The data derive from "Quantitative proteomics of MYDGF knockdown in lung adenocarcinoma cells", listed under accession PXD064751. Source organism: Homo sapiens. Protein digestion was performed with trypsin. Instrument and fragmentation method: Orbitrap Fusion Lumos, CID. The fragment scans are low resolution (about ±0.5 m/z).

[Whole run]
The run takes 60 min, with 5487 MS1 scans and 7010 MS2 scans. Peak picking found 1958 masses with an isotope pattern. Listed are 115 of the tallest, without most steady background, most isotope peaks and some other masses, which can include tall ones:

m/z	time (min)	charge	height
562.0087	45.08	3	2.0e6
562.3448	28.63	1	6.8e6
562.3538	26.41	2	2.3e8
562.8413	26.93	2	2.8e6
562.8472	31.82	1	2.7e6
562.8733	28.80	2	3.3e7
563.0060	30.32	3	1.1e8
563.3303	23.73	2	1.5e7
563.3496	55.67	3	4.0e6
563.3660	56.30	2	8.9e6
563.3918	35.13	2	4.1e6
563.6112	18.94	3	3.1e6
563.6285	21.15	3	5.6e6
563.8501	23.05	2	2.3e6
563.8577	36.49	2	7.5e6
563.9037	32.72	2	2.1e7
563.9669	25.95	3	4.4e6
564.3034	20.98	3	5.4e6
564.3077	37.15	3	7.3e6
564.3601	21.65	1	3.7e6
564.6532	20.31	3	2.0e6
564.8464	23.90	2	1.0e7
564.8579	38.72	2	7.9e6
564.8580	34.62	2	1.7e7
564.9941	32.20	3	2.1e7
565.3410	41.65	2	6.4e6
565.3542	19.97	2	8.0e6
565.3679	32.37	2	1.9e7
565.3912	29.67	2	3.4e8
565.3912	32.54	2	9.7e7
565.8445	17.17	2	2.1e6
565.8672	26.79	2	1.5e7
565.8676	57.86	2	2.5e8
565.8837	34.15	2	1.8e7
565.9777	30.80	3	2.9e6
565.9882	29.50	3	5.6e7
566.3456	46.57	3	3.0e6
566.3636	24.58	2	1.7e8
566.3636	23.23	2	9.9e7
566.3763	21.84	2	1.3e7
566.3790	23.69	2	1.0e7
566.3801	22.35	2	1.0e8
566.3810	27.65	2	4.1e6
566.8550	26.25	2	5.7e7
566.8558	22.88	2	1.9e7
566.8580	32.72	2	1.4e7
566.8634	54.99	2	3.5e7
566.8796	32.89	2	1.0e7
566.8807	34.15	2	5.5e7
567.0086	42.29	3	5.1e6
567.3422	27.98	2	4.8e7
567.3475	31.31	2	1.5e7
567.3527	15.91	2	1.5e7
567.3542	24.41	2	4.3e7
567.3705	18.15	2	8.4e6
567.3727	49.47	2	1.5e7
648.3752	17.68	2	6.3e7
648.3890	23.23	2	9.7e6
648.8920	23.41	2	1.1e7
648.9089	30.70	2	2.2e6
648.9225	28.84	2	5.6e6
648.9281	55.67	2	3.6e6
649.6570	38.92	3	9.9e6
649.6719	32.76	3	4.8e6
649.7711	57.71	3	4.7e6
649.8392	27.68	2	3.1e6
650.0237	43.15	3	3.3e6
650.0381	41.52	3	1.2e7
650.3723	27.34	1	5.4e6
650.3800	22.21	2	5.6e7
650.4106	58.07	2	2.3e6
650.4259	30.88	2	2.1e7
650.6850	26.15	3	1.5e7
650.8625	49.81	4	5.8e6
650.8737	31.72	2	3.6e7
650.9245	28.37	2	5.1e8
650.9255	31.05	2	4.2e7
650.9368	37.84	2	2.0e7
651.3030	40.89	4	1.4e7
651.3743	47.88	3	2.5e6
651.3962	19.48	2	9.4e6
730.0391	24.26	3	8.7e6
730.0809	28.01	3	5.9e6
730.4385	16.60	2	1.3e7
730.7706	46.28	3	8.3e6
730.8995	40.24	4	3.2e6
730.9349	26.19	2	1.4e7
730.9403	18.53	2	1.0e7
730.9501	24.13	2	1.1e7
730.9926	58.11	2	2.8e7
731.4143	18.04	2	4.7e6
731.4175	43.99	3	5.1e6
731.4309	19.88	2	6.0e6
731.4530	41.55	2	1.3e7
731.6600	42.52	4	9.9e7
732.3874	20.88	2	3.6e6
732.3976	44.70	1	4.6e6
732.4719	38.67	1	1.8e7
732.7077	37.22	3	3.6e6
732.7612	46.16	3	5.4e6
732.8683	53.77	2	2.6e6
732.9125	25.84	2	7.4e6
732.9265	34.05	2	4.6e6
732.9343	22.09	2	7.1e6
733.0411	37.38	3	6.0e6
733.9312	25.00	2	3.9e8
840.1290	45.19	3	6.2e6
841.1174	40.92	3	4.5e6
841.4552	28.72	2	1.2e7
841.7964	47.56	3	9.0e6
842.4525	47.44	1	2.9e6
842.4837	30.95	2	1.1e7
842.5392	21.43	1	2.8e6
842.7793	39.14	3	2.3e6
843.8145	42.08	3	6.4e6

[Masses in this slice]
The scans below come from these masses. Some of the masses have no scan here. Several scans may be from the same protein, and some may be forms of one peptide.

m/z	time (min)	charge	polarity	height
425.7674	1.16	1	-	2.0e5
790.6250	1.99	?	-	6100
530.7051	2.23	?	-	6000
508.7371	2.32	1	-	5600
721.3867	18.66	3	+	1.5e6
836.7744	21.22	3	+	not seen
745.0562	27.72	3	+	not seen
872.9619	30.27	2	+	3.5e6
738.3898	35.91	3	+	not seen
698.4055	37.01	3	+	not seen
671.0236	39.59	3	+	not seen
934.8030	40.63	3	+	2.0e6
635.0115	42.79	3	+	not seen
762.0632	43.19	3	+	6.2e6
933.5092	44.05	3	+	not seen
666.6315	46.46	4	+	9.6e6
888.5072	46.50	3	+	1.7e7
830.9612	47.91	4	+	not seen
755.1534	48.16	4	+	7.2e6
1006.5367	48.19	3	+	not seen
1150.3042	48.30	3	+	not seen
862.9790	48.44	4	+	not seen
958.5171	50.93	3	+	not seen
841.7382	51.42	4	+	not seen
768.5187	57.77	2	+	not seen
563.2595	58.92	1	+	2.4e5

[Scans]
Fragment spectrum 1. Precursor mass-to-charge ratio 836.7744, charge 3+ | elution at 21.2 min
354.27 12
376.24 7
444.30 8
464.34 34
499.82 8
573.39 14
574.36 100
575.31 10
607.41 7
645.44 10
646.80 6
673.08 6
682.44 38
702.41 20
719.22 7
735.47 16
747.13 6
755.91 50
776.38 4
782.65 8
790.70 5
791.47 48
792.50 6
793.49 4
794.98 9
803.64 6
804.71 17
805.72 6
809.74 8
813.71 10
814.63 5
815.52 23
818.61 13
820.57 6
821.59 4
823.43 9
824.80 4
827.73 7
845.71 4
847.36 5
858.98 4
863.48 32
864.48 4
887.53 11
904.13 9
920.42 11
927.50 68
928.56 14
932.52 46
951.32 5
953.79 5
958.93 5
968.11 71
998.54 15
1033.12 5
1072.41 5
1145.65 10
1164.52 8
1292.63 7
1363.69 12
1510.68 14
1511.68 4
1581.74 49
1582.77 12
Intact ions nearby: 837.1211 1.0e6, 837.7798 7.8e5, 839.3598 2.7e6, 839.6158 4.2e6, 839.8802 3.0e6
Fragment assignments: y1 376.24, b2 444.30, y7^2 464.34, y8^2 499.82, y9^2 573.39, y3 574.36, y3 iso1 575.31, b3 607.41, y4 645.44, b10^2 646.80, y11^2 673.08, b11^2 682.44, y5 702.41, b4 735.47, b12^2 755.91, b13-18^2 782.65, b13^2 791.47, y13^2 794.98, y14^2 823.43, y15^2 858.98, b6 863.48, b6 iso1 864.48, y16^2 887.53, b15^2 904.13, b7 920.42, y7 927.50, y7 iso1 928.56, b16^2 932.52, y17^2 951.32, b17-18^2 958.93, b17^2 968.11, y8 998.54, y18^2 1033.12, y9 1145.65, b9 1164.52, b10 1292.63, b11 1363.69, b12 1510.68, b12 iso1 1511.68, b13 1581.74, b13 iso1 1582.77
First choice: [TMT6plex]-TIYQGAGPM[Oxidation]QAM[Oxidation]APQGAPTK[TMT6plex]
How sure: near certain, 99%
From: Roquin-1 (RC3H1, Q5TC82)

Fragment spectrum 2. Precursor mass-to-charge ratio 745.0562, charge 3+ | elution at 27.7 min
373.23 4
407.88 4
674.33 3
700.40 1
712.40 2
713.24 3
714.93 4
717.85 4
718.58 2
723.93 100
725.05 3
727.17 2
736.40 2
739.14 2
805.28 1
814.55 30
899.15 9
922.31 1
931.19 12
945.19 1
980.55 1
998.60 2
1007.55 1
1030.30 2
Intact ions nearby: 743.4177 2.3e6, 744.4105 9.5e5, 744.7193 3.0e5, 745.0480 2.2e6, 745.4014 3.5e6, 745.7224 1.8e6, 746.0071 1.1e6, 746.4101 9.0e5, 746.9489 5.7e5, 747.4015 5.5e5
Fragment assignments: y3 373.23, y7^2 407.88, y13^2 714.93, parent-18^3 739.14, y7 814.55, b15^2 931.19, b17^2 1030.30
First choice: [TMT6plex]-DAM[Oxidation]LELNASNDRGIDVVR
How sure: very likely, 90%
From: Replication factor C subunit 2 (RFC2, P35250)

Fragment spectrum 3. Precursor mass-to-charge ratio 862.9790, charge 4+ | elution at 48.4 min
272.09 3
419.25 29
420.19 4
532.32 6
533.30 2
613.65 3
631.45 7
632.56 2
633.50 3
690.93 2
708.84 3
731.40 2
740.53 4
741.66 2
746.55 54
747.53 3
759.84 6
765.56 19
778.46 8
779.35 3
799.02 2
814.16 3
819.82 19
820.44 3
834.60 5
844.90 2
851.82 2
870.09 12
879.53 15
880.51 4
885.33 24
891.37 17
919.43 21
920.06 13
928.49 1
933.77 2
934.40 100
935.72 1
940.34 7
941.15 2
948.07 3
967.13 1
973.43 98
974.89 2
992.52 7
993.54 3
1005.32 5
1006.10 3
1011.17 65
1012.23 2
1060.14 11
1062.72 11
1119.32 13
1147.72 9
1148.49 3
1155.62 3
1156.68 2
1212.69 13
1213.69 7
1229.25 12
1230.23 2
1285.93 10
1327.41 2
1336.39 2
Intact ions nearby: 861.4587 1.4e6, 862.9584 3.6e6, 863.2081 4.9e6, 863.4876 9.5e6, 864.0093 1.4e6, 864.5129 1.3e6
Fragment assignments: y2 272.09, y3 419.25, y3 iso1 420.19, y4 532.32, y4 iso1 533.30, y5 631.45, y5 iso1 632.56, b7^2 633.50, y6 778.46, y6 iso1 779.35, b10^2 799.02, b11^2 834.60, b12^2 870.09, y7 879.53, y16^2 891.37, b13^2 919.43, b14^2 948.07, y8 992.52, y8 iso1 993.54, b16^2 1062.72, b17^2 1119.32, b18^2 1147.72, y9 1155.62, y9 iso1 1156.68, y10 1212.69, y10 iso1 1213.69, b19^2 1229.25, b20^2 1285.93
First choice: [TMT6plex]-EPPLELK[TMT6plex]DTDAAVGDNIGYITFVLFPR
How sure: near certain, 99%
From: Actin-related protein 2/3 complex subunit 2 (ARPC2, O15144)

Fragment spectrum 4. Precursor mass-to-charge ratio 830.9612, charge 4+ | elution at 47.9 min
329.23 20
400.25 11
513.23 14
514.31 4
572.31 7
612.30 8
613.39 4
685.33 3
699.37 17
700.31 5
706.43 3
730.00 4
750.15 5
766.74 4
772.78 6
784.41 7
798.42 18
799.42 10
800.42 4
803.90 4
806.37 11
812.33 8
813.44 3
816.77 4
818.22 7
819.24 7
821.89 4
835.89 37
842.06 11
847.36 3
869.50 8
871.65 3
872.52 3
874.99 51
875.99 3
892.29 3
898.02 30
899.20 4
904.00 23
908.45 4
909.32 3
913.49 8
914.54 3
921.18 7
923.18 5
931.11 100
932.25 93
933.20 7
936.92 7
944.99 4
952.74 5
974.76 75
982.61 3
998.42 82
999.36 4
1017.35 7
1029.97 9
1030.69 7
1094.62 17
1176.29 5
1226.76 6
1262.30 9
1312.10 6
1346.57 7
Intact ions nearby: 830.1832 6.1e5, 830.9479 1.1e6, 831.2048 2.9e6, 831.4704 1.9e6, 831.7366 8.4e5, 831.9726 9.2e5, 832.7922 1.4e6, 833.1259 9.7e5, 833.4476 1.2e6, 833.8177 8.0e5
Fragment assignments: b1 or y3 329.23, y4 400.25, y5 513.23, y5 iso1 514.31, b3 572.31, y6 612.30, b4 685.33, y7 699.37, y7 iso1 700.31, y14^2 730.00, b5 784.41, y8 798.42, y8 iso1 799.42, y9 869.50, y15^2 908.45, b6 913.49, b6 iso1 914.54, y24^3 998.42, b13^2 1029.97, b14^2 1094.62, b15^2 1176.29, b16^2 1226.76, b17^2 1262.30
First choice: [TMT6plex]-VGWLVEWQDYK[TMT6plex]PVEYTAVSVLAGPR
How sure: near certain, 99%
From: ADP-ribose pyrophosphatase, mitochondrial (NUDT9, Q9BW91)

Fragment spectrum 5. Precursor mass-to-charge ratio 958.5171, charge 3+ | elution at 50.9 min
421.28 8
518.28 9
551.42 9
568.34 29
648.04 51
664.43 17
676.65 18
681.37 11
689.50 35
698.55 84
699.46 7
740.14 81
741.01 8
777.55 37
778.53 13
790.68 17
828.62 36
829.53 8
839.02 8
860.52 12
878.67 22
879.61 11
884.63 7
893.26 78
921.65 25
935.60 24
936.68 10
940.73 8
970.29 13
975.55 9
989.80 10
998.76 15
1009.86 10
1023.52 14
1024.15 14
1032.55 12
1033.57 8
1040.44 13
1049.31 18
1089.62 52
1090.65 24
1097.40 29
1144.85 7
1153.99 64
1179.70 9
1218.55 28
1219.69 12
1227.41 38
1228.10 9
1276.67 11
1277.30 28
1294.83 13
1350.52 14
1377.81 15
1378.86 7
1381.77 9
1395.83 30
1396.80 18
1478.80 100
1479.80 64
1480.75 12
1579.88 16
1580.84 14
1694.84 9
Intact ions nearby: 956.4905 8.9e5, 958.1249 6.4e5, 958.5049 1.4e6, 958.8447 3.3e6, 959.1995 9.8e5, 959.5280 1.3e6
Fragment assignments: y3 421.28, b3 551.42, y4 568.34, b10^2 648.04, b4 664.43, y5 681.37, b11-18^2 689.50, b11^2 698.55, y12^2 740.14, b5 777.55, b5 iso1 778.53, y13^2 790.68, b13^2 or y6 828.62, y14-18^2 839.02, b6-18 860.52, b6 878.67, b6 iso1 879.61, b14^2 893.26, y15^2 or b15^2 921.65, b7 935.60, b7 iso1 936.68, y16^2 970.29, y7 975.55, y17^2 998.76, b17^2 1023.52, y8 1032.55, y8 iso1 1033.57, y18^2 1049.31, y9 1089.62, y9 iso1 1090.65, b19-18^2 1144.85, b19^2 1153.99, b9 1179.70, b20^2 1227.41, b21^2 or b10-18 1276.67, b10 1294.83, b22^2 1350.52, b11-18 1377.81, b11-18 iso1 1378.86, y11 1381.77, b11 1395.83, b11 iso1 1396.80, y12 1478.80, y12 iso1 1479.80, y13 1579.88, y13 iso1 1580.84, y14 1694.84
First choice: [TMT6plex]-IHALITGPFDTPYEGGFFLFVFR
How sure: near certain, 99%
From: Ubiquitin-conjugating enzyme E2 Z (UBE2Z, Q9H832)

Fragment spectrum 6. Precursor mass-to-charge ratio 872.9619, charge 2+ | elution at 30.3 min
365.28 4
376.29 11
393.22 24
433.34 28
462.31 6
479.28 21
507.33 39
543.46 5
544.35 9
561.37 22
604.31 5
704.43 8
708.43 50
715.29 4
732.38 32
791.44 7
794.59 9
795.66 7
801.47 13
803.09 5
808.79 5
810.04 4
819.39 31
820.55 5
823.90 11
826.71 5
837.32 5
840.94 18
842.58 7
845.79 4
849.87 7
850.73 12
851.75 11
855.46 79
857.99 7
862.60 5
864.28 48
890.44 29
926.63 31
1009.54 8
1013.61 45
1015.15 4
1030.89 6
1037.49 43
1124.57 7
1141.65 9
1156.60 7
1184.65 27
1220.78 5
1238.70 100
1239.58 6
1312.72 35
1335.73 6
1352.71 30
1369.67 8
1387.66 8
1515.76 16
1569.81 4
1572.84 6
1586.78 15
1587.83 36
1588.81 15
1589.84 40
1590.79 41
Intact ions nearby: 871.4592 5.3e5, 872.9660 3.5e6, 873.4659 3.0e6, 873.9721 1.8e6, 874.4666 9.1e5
Fragment assignments: a1 365.28, y1 376.29, b1 393.22, y2 433.34, a2 479.28, b2 or y7^2 507.33, y3-18 543.46, y3-17 544.35, y3 561.37, b3 604.31, a4 704.43, y4 708.43, b4-17 715.29, b4 732.38, a5 791.44, b5-18 801.47, b5 819.39, b5 iso1 820.55, y5 855.46, parent-18^2 864.28, b6 890.44, y6 926.63, a7 1009.54, y7 1013.61, b7 1037.49, y8-17 1124.57, y8 1141.65, a8 1156.60, b8 1184.65, y9-18 1220.78, y9 1238.70, y9 iso1 1239.58, b9 1312.72, y10-17 1335.73, y10 1352.71, b10 1369.67
First choice: [TMT6plex]-M[Dioxidation]NPQSAFFQGK[TMT6plex]
How sure: very likely, 90%
From: Sterol carrier protein 2 (SCP2, P22307)

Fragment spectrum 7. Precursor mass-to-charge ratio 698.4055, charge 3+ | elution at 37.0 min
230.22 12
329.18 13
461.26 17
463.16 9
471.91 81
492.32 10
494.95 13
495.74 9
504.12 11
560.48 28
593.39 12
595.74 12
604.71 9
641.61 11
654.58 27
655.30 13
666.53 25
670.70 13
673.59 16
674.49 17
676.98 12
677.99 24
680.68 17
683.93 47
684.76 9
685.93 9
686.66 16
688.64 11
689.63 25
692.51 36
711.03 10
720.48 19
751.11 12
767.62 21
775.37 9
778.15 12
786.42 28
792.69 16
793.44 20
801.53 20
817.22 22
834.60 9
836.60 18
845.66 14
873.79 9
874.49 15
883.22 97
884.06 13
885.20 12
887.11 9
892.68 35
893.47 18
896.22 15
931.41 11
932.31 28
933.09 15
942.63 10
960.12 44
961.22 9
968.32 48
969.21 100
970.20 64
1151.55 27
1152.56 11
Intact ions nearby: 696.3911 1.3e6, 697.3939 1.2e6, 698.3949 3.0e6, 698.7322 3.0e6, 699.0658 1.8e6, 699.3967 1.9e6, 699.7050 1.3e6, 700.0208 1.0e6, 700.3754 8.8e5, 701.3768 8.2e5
Fragment assignments: b1 329.18, y5 461.26, y9^2 471.91, b2 492.32, b3 593.39, b10^2 654.58, parent-18^3 692.51, b11^2 711.03, y15^2 751.11, b12^2 767.62, y8 786.42, b5 793.44, y16^2 801.53, b13^2 817.22, b14-18^2 836.60, b14^2 845.66, y17^2 883.22, b15-18^2 887.11, b6 892.68, b15^2 896.22, y9 942.63, b17^2 960.12, b9 1151.55, b9 iso1 1152.56
First choice: [TMT6plex]-VYTLSVSGDRLIVGTAGR
How sure: near certain, 99%
From: Mitotic checkpoint protein BUB3 (BUB3, O43684)

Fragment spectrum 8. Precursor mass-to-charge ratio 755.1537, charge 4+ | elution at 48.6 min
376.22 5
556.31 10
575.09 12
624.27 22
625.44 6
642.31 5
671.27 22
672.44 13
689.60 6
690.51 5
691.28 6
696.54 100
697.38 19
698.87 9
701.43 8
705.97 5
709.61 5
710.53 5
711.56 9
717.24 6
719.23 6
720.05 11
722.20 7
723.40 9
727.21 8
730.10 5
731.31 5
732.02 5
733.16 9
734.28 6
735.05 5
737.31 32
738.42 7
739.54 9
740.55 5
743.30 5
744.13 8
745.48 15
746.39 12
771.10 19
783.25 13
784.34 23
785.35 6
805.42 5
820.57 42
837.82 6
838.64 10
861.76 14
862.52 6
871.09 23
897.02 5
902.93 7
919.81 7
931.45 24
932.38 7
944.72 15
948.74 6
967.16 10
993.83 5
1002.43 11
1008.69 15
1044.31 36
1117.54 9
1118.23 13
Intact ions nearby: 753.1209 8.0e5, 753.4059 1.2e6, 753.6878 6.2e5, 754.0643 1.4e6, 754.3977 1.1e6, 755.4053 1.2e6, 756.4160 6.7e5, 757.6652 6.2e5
Fragment assignments: y4 556.31, y5 671.27, y5 iso1 672.44, y12^2 739.54, b12^2 771.10, y6 784.34, y6 iso1 785.35, b13^2 820.57, b14^2 871.09, y7 931.45, y7 iso1 932.38, b15^2 944.72, y8 1002.43, b16^2 1008.69, b17^2 1044.31, b18^2 1117.54
First choice: [TMT6plex]-IM[Oxidation]SIVDPNRLGVVTFQAFIDFM[Oxidation]SR
How sure: very likely, 90%
From: Alpha-actinin-1 (ACTN1, P12814)

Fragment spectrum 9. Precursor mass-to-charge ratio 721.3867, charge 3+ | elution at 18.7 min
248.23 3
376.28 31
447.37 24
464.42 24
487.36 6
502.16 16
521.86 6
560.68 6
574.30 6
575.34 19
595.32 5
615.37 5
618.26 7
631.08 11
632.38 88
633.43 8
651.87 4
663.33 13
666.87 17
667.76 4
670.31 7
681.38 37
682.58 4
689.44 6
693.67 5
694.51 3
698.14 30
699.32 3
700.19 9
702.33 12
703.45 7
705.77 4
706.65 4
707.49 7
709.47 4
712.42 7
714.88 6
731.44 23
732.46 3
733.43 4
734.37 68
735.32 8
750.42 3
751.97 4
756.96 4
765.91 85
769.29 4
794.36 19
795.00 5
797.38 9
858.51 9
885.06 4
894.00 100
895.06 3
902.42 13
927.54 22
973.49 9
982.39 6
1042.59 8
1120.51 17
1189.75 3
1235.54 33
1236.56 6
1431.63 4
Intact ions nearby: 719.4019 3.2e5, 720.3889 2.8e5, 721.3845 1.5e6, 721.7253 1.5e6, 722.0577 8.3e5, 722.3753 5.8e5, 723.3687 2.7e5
Fragment assignments: y1 376.28, y2 447.37, y7^2 464.42, b9^2 487.36, y8^2 521.86, b10^2 560.68, b4-18 574.30, y3 575.34, y9^2 595.32, y4-17 615.37, b11^2 618.26, y10^2 631.08, y4 632.38, y4 iso1 633.43, b5 663.33, b13-18^2 707.49, y12^2 714.88, y5 731.44, y5 iso1 732.46, b6 734.37, b6 iso1 735.32, y13^2 750.42, b14-18^2 756.96, b14^2 765.91, b15^2 794.36, b16^2 858.51, b17-18^2 885.06, b17^2 894.00, b8 902.42, y7 927.54, b9 973.49, y8 1042.59, b10 1120.51, y9 1189.75, b11 1235.54, b11 iso1 1236.56, b13 1431.63
First choice: [TMT6plex]-GM[Oxidation]GTAAPAAM[Oxidation]DPVVGQAK[TMT6plex]
How sure: near certain, 99%
From: Nonsense-mediated mRNA decay factor SMG9 (SMG9, Q9H0W8)

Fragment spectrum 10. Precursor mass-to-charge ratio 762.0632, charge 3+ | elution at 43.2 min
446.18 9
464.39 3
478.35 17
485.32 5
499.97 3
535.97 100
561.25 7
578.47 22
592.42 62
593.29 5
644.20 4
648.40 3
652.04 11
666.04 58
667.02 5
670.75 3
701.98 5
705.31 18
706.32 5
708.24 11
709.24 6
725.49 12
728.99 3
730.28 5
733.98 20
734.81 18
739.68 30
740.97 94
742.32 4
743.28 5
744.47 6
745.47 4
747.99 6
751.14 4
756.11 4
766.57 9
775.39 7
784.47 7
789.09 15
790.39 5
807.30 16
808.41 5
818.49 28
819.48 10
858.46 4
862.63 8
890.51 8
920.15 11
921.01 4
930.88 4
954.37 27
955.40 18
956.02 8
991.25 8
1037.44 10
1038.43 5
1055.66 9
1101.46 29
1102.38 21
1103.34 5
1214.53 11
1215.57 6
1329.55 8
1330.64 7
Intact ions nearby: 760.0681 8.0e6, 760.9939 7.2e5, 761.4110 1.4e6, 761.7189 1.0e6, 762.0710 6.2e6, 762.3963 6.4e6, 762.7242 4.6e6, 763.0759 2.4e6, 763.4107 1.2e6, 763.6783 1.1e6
Fragment assignments: y4 446.18, b7^2 478.35, b3 485.32, b8^2 535.97, y5 561.25, b9^2 592.42, b4 648.40, b10^2 666.04, b5 705.31, b5 iso1 706.32, y6 708.24, y6 iso1 709.24, y12^2 733.98, b11^2 739.68, b12^2 789.09, y7 807.30, y7 iso1 808.41, b6 818.49, b6 iso1 819.48, b13^2 862.63, b14^2 920.15, y8 954.37, b17^2 1055.66, y9 1101.46, y9 iso1 1102.38, y10 1214.53, y10 iso1 1215.57, y11 1329.55
First choice: [TMT6plex]-AALYGIHDIFFVM[Oxidation]DAAER
How sure: near certain, 99%
From: Centriolar coiled-coil protein of 110 kDa (CCP110, O43303)

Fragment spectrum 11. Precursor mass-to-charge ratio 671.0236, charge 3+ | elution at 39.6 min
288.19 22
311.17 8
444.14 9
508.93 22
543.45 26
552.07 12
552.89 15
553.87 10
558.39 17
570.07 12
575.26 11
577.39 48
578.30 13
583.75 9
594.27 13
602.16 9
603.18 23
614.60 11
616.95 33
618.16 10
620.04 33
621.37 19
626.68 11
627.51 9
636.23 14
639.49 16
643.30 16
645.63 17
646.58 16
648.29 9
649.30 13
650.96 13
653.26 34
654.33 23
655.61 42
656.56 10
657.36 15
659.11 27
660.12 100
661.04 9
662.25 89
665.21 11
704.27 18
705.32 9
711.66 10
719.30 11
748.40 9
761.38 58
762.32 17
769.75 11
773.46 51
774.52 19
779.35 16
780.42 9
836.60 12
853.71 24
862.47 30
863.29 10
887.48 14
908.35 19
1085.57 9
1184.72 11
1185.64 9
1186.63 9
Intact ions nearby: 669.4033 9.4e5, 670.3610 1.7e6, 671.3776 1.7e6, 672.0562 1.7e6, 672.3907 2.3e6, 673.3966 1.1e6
Fragment assignments: y2 288.19, b8^2 543.45, y5 575.26, b3 577.39, b3 iso1 578.30, b9^2 616.95, y11^2 620.04, b10^2 645.63, parent-18^3 665.21, b12^2 769.75, b5 773.46, y7 779.35, y7 iso1 780.42, b14^2 862.47, b6 887.48, b8 1085.57
First choice: [TMT6plex]-AYLPVNES[Dehydrated]FGFTADLR
How sure: likely, 70%
Not ruled out: [TMT6plex]-AYLPVNE[Dehydrated]SFGFTADLR - long shot, 10%
Too few site-determining ions to place the modification firmly.
From: Elongation factor 2 (EEF2, P13639)

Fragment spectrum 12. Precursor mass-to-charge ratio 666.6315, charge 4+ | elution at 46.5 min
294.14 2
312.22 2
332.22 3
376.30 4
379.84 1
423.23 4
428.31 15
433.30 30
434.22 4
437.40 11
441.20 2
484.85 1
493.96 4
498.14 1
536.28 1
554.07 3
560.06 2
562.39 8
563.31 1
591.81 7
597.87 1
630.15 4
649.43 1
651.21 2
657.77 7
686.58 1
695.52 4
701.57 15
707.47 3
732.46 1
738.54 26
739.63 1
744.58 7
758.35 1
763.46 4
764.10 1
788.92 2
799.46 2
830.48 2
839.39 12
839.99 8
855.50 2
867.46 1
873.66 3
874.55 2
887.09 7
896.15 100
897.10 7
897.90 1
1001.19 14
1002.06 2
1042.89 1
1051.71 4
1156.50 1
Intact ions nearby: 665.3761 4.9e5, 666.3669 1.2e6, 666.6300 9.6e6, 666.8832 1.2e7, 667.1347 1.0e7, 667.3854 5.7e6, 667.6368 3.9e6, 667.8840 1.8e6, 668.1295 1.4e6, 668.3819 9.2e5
Fragment assignments: y4^2 332.22, y1 376.30, a2 428.31, y2 433.30, y2 iso1 434.22, y6^2 437.40, y7^2 493.96, y3 562.39, y3 iso1 563.31, b10^2 707.47, b11^2 788.92, b12-18^2 830.48, b12^2 839.39, y6 873.66, y6 iso1 874.55, b13-18^2 887.09, b13^2 896.15, b15^2 1001.19, b16^2 1051.71
First choice: [TMT6plex]-LIDEVIEDTRYTLPLTEGK[TMT6plex]
How sure: near certain, 99%
From: Myoferlin (MYOF, Q9NZM1)

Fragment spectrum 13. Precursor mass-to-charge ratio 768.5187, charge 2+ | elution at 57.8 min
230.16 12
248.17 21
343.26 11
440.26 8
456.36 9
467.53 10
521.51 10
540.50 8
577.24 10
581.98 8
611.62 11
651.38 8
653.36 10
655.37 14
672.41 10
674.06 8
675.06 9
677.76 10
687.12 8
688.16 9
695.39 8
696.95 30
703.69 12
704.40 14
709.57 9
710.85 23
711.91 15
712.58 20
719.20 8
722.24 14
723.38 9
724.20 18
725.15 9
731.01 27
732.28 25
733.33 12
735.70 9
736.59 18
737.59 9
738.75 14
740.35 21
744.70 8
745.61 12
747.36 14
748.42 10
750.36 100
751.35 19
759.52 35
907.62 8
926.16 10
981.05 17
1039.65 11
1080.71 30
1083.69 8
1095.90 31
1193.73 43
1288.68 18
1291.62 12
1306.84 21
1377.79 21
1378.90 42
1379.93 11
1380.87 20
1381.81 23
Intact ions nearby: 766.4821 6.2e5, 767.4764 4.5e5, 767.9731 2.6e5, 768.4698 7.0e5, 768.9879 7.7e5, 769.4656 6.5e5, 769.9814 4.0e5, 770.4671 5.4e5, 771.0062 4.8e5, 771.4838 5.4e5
Fragment assignments: none
First choice: none found

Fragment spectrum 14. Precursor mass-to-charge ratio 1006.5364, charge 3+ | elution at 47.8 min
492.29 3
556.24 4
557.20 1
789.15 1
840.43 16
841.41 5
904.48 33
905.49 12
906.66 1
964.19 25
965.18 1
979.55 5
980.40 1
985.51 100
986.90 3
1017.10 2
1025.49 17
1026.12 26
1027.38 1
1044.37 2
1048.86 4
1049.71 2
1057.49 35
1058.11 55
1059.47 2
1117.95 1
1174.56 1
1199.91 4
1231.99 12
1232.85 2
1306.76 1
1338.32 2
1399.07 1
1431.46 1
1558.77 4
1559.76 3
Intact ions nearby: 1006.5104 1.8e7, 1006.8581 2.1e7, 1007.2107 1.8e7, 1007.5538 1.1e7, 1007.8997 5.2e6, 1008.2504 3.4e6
Fragment assignments: y4 556.24, y4 iso1 557.20, b6 904.48, b6 iso1 905.49, y8-17 985.51, y18^2 1057.49, b20^2 1231.99, y13-18 1558.77
First choice: [TMT6plex]-IM[Oxidation]SIVDPNRLGVVTFQAFIDFM[Oxidation]SR
How sure: very likely, 90%
From: Alpha-actinin-1 (ACTN1, P12814)

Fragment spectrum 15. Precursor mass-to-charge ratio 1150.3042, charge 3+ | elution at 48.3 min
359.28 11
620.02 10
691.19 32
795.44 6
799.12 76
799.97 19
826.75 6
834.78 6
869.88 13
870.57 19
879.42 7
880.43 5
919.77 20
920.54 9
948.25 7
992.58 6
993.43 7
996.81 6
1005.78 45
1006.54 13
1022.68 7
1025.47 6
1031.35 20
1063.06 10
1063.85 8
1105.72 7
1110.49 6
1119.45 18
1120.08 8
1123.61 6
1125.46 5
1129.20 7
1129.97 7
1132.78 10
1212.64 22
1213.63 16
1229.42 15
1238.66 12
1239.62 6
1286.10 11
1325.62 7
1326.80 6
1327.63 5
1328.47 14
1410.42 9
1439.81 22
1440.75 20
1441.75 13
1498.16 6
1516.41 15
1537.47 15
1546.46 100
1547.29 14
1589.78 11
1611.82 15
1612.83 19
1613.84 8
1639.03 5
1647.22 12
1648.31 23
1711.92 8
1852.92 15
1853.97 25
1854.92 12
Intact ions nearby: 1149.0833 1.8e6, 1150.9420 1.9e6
Same neutral mass as scan 3, in a different charge state and at about the same time. Recurring here: that scan's b14^2, b16^2, b17^2, b19^2, b20^2, y7, y8 and y10.
Fragment assignments: b1 359.28, b8^2 691.19, b5 795.44, b10^2 799.12, b11^2 834.78, b12^2 869.88, y7 879.42, b13^2 919.77, b14^2 948.25, y8 992.58, b15^2 1005.78, b16^2 1063.06, b17^2 1119.45, y10 1212.64, y10 iso1 1213.63, b19^2 1229.42, b20^2 1286.10, y11 1325.62, y11 iso1 1326.80, y12 1439.81, y12 iso1 1440.75, b25^2 1589.78, y14 1611.82, y14 iso1 1612.83, y17 1852.92
First choice: [TMT6plex]-EPPLELK[TMT6plex]DTDAAVGDNIGYITFVLFPR
How sure: near certain, 99%
From: Actin-related protein 2/3 complex subunit 2 (ARPC2, O15144)

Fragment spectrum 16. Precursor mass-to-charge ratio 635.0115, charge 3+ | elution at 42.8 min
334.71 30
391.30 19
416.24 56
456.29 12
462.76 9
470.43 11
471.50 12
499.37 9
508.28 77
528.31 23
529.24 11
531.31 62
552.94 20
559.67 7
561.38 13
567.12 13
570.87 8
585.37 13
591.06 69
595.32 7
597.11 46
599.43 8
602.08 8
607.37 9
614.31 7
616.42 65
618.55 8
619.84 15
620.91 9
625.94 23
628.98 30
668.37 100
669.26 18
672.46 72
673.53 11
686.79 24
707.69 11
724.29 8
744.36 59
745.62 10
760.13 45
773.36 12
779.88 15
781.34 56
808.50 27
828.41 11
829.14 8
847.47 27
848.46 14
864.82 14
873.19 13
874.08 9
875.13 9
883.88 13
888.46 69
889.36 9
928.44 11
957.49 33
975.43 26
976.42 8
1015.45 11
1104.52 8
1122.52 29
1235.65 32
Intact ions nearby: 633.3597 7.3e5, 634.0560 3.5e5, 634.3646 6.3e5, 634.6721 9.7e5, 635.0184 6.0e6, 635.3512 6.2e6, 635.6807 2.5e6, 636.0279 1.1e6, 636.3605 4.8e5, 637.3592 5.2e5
Fragment assignments: y6^2 334.71, y7^2 391.30, y4 416.24, b2 456.29, y9-18^2 499.37, y9^2 508.28, y5 531.31, b8-18^2 552.94, y11-18^2 607.37, y11^2 616.42, b9^2 618.55, parent-18^3 628.98, y6 668.37, y6 iso1 669.26, b4 672.46, b4 iso1 673.53, b10^2 686.79, y13^2 724.29, b11^2 744.36, b5 773.36, b12^2 779.88, y7 or y14^2 781.34, b13^2 808.50, b14^2 864.82, b6 888.46, b6 iso1 889.36, y8 928.44, b7-18 957.49, b7 975.43, b7 iso1 976.42, y9 1015.45, b8-18 1104.52, b8 1122.52, b9 1235.65
First choice: [TMT6plex]-LITDTDSFLHDAGLR
How sure: near certain, 99%
From: Microtubule cross-linking factor 1 (MTCL1, Q9Y4B5)

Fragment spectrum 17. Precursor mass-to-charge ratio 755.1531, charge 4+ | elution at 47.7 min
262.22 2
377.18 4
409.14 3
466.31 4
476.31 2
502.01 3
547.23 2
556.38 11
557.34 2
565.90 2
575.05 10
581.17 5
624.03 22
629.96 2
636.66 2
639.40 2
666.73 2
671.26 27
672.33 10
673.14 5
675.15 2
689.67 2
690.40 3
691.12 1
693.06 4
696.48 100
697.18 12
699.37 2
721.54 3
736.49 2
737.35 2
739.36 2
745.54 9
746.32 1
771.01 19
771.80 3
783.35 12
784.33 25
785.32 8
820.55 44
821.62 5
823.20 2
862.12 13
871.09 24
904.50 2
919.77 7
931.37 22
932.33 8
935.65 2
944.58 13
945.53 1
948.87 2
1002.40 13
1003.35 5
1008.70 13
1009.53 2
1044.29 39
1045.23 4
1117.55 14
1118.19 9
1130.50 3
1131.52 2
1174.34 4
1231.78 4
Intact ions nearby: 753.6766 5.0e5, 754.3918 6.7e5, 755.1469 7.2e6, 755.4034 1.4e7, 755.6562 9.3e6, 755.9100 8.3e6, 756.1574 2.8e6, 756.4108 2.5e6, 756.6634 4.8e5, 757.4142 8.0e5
The same precursor as scan 8. Recurring here: scan 8's b17^2, b18^2, y4, y5, y6, y7, y8 and y12^2.
Fragment assignments: y3 409.14, y7^2 466.31, y4 556.38, y4 iso1 557.34, y10^2 639.40, y5 671.26, b4 690.40, b10^2 693.06, b11^2 721.54, y12^2 739.36, b12^2 771.01, y6 784.33, y6 iso1 785.32, b13^2 820.55, b14-18^2 862.12, b14^2 871.09, b6 904.50, y7 931.37, y7 iso1 932.33, b15-18^2 935.65, b15^2 944.58, y8 1002.40, y8 iso1 1003.35, b16^2 1008.70, b17^2 1044.29, b18^2 1117.55, y9 1130.50, y9 iso1 1131.52, b19^2 1174.34, b20^2 1231.78
First choice: [TMT6plex]-IM[Oxidation]SIVDPNRLGVVTFQAFIDFM[Oxidation]SR
How sure: near certain, 99%
From: Alpha-actinin-1 (ACTN1, P12814)

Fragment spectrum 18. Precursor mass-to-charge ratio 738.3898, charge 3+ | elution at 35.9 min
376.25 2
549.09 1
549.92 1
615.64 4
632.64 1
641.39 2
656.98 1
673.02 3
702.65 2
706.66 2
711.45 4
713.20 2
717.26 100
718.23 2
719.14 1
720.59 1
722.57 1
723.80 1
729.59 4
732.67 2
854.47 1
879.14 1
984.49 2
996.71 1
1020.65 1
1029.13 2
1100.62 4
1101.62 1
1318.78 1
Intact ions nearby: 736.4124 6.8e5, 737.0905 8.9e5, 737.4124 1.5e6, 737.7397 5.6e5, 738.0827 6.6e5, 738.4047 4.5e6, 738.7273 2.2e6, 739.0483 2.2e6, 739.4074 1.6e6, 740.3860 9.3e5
Fragment assignments: y11^2 615.64, y12^2 673.02, parent-18^3 732.67
First choice: [TMT6plex]-YLTM[Oxidation]DDLTTALEGNRVR
How sure: toss-up, 60%
From: Branched-chain-amino-acid aminotransferase, cytosolic (BCAT1, P54687), if the peptide is right

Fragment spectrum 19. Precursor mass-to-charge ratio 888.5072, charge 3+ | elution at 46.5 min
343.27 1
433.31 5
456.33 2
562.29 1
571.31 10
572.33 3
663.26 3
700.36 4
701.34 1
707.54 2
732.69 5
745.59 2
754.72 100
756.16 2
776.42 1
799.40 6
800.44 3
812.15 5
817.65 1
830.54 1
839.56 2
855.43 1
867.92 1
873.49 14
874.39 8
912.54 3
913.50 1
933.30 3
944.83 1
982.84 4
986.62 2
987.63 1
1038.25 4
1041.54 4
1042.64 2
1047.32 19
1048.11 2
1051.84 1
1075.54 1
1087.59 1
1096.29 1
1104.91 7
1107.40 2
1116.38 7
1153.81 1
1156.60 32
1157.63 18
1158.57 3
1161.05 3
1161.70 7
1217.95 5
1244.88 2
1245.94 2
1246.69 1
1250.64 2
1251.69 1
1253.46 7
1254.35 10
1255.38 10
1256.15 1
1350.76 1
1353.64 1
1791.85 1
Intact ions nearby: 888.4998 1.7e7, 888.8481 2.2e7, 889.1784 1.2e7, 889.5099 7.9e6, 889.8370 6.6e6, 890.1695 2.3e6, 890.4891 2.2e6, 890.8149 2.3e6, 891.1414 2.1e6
Same neutral mass as scan 12, in a different charge state and at about the same time. The peaks in common include that scan's b10^2, b12^2, y2, y3 and y6.
Fragment assignments: y2 433.31, b2 456.33, y3 562.29, b3 571.31, b3 iso1 572.33, y4 663.26, b4 700.36, b4 iso1 701.34, b10^2 707.54, y11-18^2 745.59, y11^2 754.72, y5 776.42, b5 799.40, b5 iso1 800.44, y12^2 812.15, b12^2 839.56, y6 873.49, y6 iso1 874.39, b6 912.54, b6 iso1 913.50, y14^2 933.30, y15^2 982.84, y7 986.62, y7 iso1 987.63, y16-18^2 1038.25, b7 1041.54, b7 iso1 1042.64, y16^2 1047.32, y8 1087.59, b17^2 1116.38, b8 1156.60, b8 iso1 1157.63, y18^2 1161.05, y9 1250.64, y9 iso1 1251.69
First choice: [TMT6plex]-LIDEVIEDTRYTLPLTEGK[TMT6plex]
How sure: near certain, 99%
From: Myoferlin (MYOF, Q9NZM1)

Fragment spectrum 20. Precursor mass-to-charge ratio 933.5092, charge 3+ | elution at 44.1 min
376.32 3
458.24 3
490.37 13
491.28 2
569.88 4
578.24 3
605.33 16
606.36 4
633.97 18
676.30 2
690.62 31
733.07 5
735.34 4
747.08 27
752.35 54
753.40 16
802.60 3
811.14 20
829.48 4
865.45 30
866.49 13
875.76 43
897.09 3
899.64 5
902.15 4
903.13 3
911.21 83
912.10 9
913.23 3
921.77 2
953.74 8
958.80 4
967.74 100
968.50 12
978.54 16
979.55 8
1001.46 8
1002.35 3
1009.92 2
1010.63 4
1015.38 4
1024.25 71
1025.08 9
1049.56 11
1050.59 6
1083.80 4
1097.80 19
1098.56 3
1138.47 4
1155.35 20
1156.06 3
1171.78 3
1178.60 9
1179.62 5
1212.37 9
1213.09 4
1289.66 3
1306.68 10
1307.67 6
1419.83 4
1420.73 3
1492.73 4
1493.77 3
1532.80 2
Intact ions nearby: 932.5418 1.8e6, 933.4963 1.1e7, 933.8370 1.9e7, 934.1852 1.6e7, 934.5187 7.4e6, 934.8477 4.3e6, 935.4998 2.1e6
Fragment assignments: y1 376.32, b2 458.24, y2 490.37, y2 iso1 491.28, b8^2 569.88, y3 605.33, y3 iso1 606.36, b9^2 633.97, b10^2 690.62, y4-17 735.34, b11^2 747.08, y4 752.35, y4 iso1 753.40, b12^2 811.14, b5 829.48, y5 865.45, y5 iso1 866.49, b13^2 875.76, y13^2 899.64, b14^2 911.21, b15^2 967.74, y6 978.54, y6 iso1 979.55, b7 1001.46, b7 iso1 1002.35, b16^2 1024.25, y7 1049.56, y7 iso1 1050.59, b17^2 or y17-18^2 1097.80, b8 1138.47, b18^2 1155.35, y8 1178.60, y8 iso1 1179.62, b19^2 1212.37, y9-17 1289.66, y9 1306.68, y9 iso1 1307.67, y10 1419.83, y10 iso1 1420.73, b11 1492.73, b11 iso1 1493.77, y11 1532.80
First choice: [TMT6plex]-IDQ[Deamidated]LEGDHQLIQEALIFDNK[TMT6plex]
How sure: likely, 80%
From: Alpha-actinin-1 (ACTN1, P12814), if the peptide is right

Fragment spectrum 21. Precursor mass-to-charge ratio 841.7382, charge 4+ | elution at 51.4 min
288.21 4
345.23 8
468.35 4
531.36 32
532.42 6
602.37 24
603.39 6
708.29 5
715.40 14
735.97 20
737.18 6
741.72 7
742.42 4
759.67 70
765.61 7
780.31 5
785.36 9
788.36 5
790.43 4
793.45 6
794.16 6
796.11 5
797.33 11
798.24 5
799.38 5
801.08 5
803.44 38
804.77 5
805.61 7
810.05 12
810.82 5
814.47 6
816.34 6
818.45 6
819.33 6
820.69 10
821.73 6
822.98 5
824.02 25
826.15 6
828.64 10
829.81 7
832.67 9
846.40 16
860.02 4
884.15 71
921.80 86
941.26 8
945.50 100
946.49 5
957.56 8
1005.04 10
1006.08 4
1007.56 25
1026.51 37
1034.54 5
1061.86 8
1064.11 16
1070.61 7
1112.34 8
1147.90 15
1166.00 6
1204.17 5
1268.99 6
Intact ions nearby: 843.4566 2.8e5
Fragment assignments: y2 288.21, y3 345.23, y4 531.36, y4 iso1 532.42, y5 602.37, y5 iso1 603.39, y6 715.40, y13^2 742.42, b5 788.36, b12^2 793.45, y7 828.64, y7 iso1 829.81, y15-18^2 832.67, b15^2 941.26, y8 957.56, b16^2 1005.04, b7 1034.54, b17^2 1061.86, y9 1070.61, b18^2 1112.34, b19^2 1147.90, b20^2 1204.17
First choice: [TMT6plex]-APNLYM[Oxidation]VPQGIRPVVQLTAIEILAWGLR
How sure: near certain, 99%
From: Myoferlin (MYOF, Q9NZM1)

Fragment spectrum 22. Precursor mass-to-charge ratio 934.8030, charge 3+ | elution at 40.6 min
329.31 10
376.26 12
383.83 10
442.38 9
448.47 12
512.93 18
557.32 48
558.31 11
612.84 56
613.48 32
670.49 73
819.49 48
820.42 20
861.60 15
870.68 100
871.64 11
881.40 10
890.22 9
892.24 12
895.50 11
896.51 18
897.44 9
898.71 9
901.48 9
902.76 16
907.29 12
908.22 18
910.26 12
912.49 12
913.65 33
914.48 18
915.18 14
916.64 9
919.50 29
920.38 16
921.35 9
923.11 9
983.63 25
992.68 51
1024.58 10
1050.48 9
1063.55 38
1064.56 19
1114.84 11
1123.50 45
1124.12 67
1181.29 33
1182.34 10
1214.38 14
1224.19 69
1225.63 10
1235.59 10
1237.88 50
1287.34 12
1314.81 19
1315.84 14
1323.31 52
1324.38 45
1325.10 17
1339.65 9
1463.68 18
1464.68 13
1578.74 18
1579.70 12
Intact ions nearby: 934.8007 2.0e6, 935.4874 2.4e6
Fragment assignments: b1 329.31, y1 376.26, y4^2 383.83, b2 442.38, y5^2 448.47, y6^2 512.93, b3 557.32, b3 iso1 558.31, y8^2 612.84, y9^2 670.49, b5 819.49, b5 iso1 820.42, y13-18^2 861.60, y13^2 870.68, b14^2 890.22, y5 895.50, y15-18^2 983.63, y15^2 992.68, y6 1024.58, y16^2 1050.48, b7 1063.55, b7 iso1 1064.56, y17^2 1123.50, y18^2 1181.29, b19^2 1214.38, b9 1235.59, y19^2 1237.88, y9 1339.65, b11 1463.68, b11 iso1 1464.68, b12 1578.74, b12 iso1 1579.70
First choice: [TMT6plex]-VIDFDEN[Deamidated]TALDDAEEESFRK[TMT6plex]
How sure: very likely, 95%
From: Reticulocalbin-2 (RCN2, Q14257)

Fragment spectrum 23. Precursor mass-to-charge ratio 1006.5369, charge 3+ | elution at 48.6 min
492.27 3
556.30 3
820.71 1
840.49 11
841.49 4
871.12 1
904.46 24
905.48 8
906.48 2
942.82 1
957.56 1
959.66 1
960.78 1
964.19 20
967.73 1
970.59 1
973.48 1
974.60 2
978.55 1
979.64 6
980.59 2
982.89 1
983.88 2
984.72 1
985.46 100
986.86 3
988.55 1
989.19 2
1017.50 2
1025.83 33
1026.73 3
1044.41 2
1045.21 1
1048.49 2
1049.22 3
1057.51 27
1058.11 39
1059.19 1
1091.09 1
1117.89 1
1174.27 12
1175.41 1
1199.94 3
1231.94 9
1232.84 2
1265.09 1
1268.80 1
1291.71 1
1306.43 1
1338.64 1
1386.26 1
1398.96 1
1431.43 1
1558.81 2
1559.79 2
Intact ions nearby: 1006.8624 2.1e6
The same precursor as scan 14. The peaks in common include that scan's b6, b20^2, y4 and y18^2.
Fragment assignments: y4 556.30, b6 904.46, b6 iso1 905.48, y8-17 985.46, b17^2 1044.41, y18^2 1057.51, b19^2 1174.27, b20^2 1231.94, y13-18 1558.81
First choice: [TMT6plex]-IM[Oxidation]SIVDPNRLGVVTFQAFIDFM[Oxidation]SR
How sure: very likely, 90%
From: Alpha-actinin-1 (ACTN1, P12814)

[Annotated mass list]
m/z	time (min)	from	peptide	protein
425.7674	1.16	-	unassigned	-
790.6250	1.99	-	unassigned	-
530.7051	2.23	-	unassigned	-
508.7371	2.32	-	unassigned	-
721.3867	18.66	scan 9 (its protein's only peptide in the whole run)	[TMT6plex]-GM[Oxidation]GTAAPAAM[Oxidation]DPVVGQAK[TMT6plex]	SMG9 (rests on one peptide)
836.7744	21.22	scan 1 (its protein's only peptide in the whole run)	[TMT6plex]-TIYQGAGPM[Oxidation]QAM[Oxidation]APQGAPTK[TMT6plex]	RC3H1 (rests on one peptide)
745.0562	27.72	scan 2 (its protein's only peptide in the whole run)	[TMT6plex]-DAM[Oxidation]LELNASNDRGIDVVR	RFC2 (rests on one peptide)
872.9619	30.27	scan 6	[TMT6plex]-M[Dioxidation]NPQSAFFQGK[TMT6plex]	SCP2
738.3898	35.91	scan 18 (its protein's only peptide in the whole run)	[TMT6plex]-YLTM[Oxidation]DDLTTALEGNRVR (uncertain)	BCAT1, if the peptide is right (rests on one peptide)
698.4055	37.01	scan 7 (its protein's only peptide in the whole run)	[TMT6plex]-VYTLSVSGDRLIVGTAGR	BUB3 (rests on one peptide)
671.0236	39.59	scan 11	[TMT6plex]-AYLPVNES[Dehydrated]FGFTADLR (site uncertain)	EEF2
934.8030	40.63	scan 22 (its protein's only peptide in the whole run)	[TMT6plex]-VIDFDEN[Deamidated]TALDDAEEESFRK[TMT6plex]	RCN2 (rests on one peptide)
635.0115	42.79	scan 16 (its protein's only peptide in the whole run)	[TMT6plex]-LITDTDSFLHDAGLR	MTCL1 (rests on one peptide)
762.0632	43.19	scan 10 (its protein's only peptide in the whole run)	[TMT6plex]-AALYGIHDIFFVM[Oxidation]DAAER	CCP110 (rests on one peptide)
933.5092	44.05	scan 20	[TMT6plex]-IDQ[Deamidated]LEGDHQLIQEALIFDNK[TMT6plex] (uncertain)	ACTN1, if the peptide is right
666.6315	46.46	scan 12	[TMT6plex]-LIDEVIEDTRYTLPLTEGK[TMT6plex]	MYOF
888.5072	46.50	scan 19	[TMT6plex]-LIDEVIEDTRYTLPLTEGK[TMT6plex]	MYOF
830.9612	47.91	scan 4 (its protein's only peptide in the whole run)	[TMT6plex]-VGWLVEWQDYK[TMT6plex]PVEYTAVSVLAGPR	NUDT9 (rests on one peptide)
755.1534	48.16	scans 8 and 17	[TMT6plex]-IM[Oxidation]SIVDPNRLGVVTFQAFIDFM[Oxidation]SR	ACTN1
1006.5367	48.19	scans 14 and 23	[TMT6plex]-IM[Oxidation]SIVDPNRLGVVTFQAFIDFM[Oxidation]SR	ACTN1
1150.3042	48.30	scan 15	[TMT6plex]-EPPLELK[TMT6plex]DTDAAVGDNIGYITFVLFPR	ARPC2
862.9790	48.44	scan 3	[TMT6plex]-EPPLELK[TMT6plex]DTDAAVGDNIGYITFVLFPR	ARPC2
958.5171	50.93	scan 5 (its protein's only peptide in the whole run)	[TMT6plex]-IHALITGPFDTPYEGGFFLFVFR	UBE2Z (rests on one peptide)
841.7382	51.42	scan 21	[TMT6plex]-APNLYM[Oxidation]VPQGIRPVVQLTAIEILAWGLR	MYOF
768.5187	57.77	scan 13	unassigned	-
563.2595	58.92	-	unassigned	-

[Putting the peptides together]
- Scans 12, 19 and 21: 2 peptides of Myoferlin (MYOF, Q9NZM1). These scans cover residues 694-712 and 1287-1314 of its 2061 residues.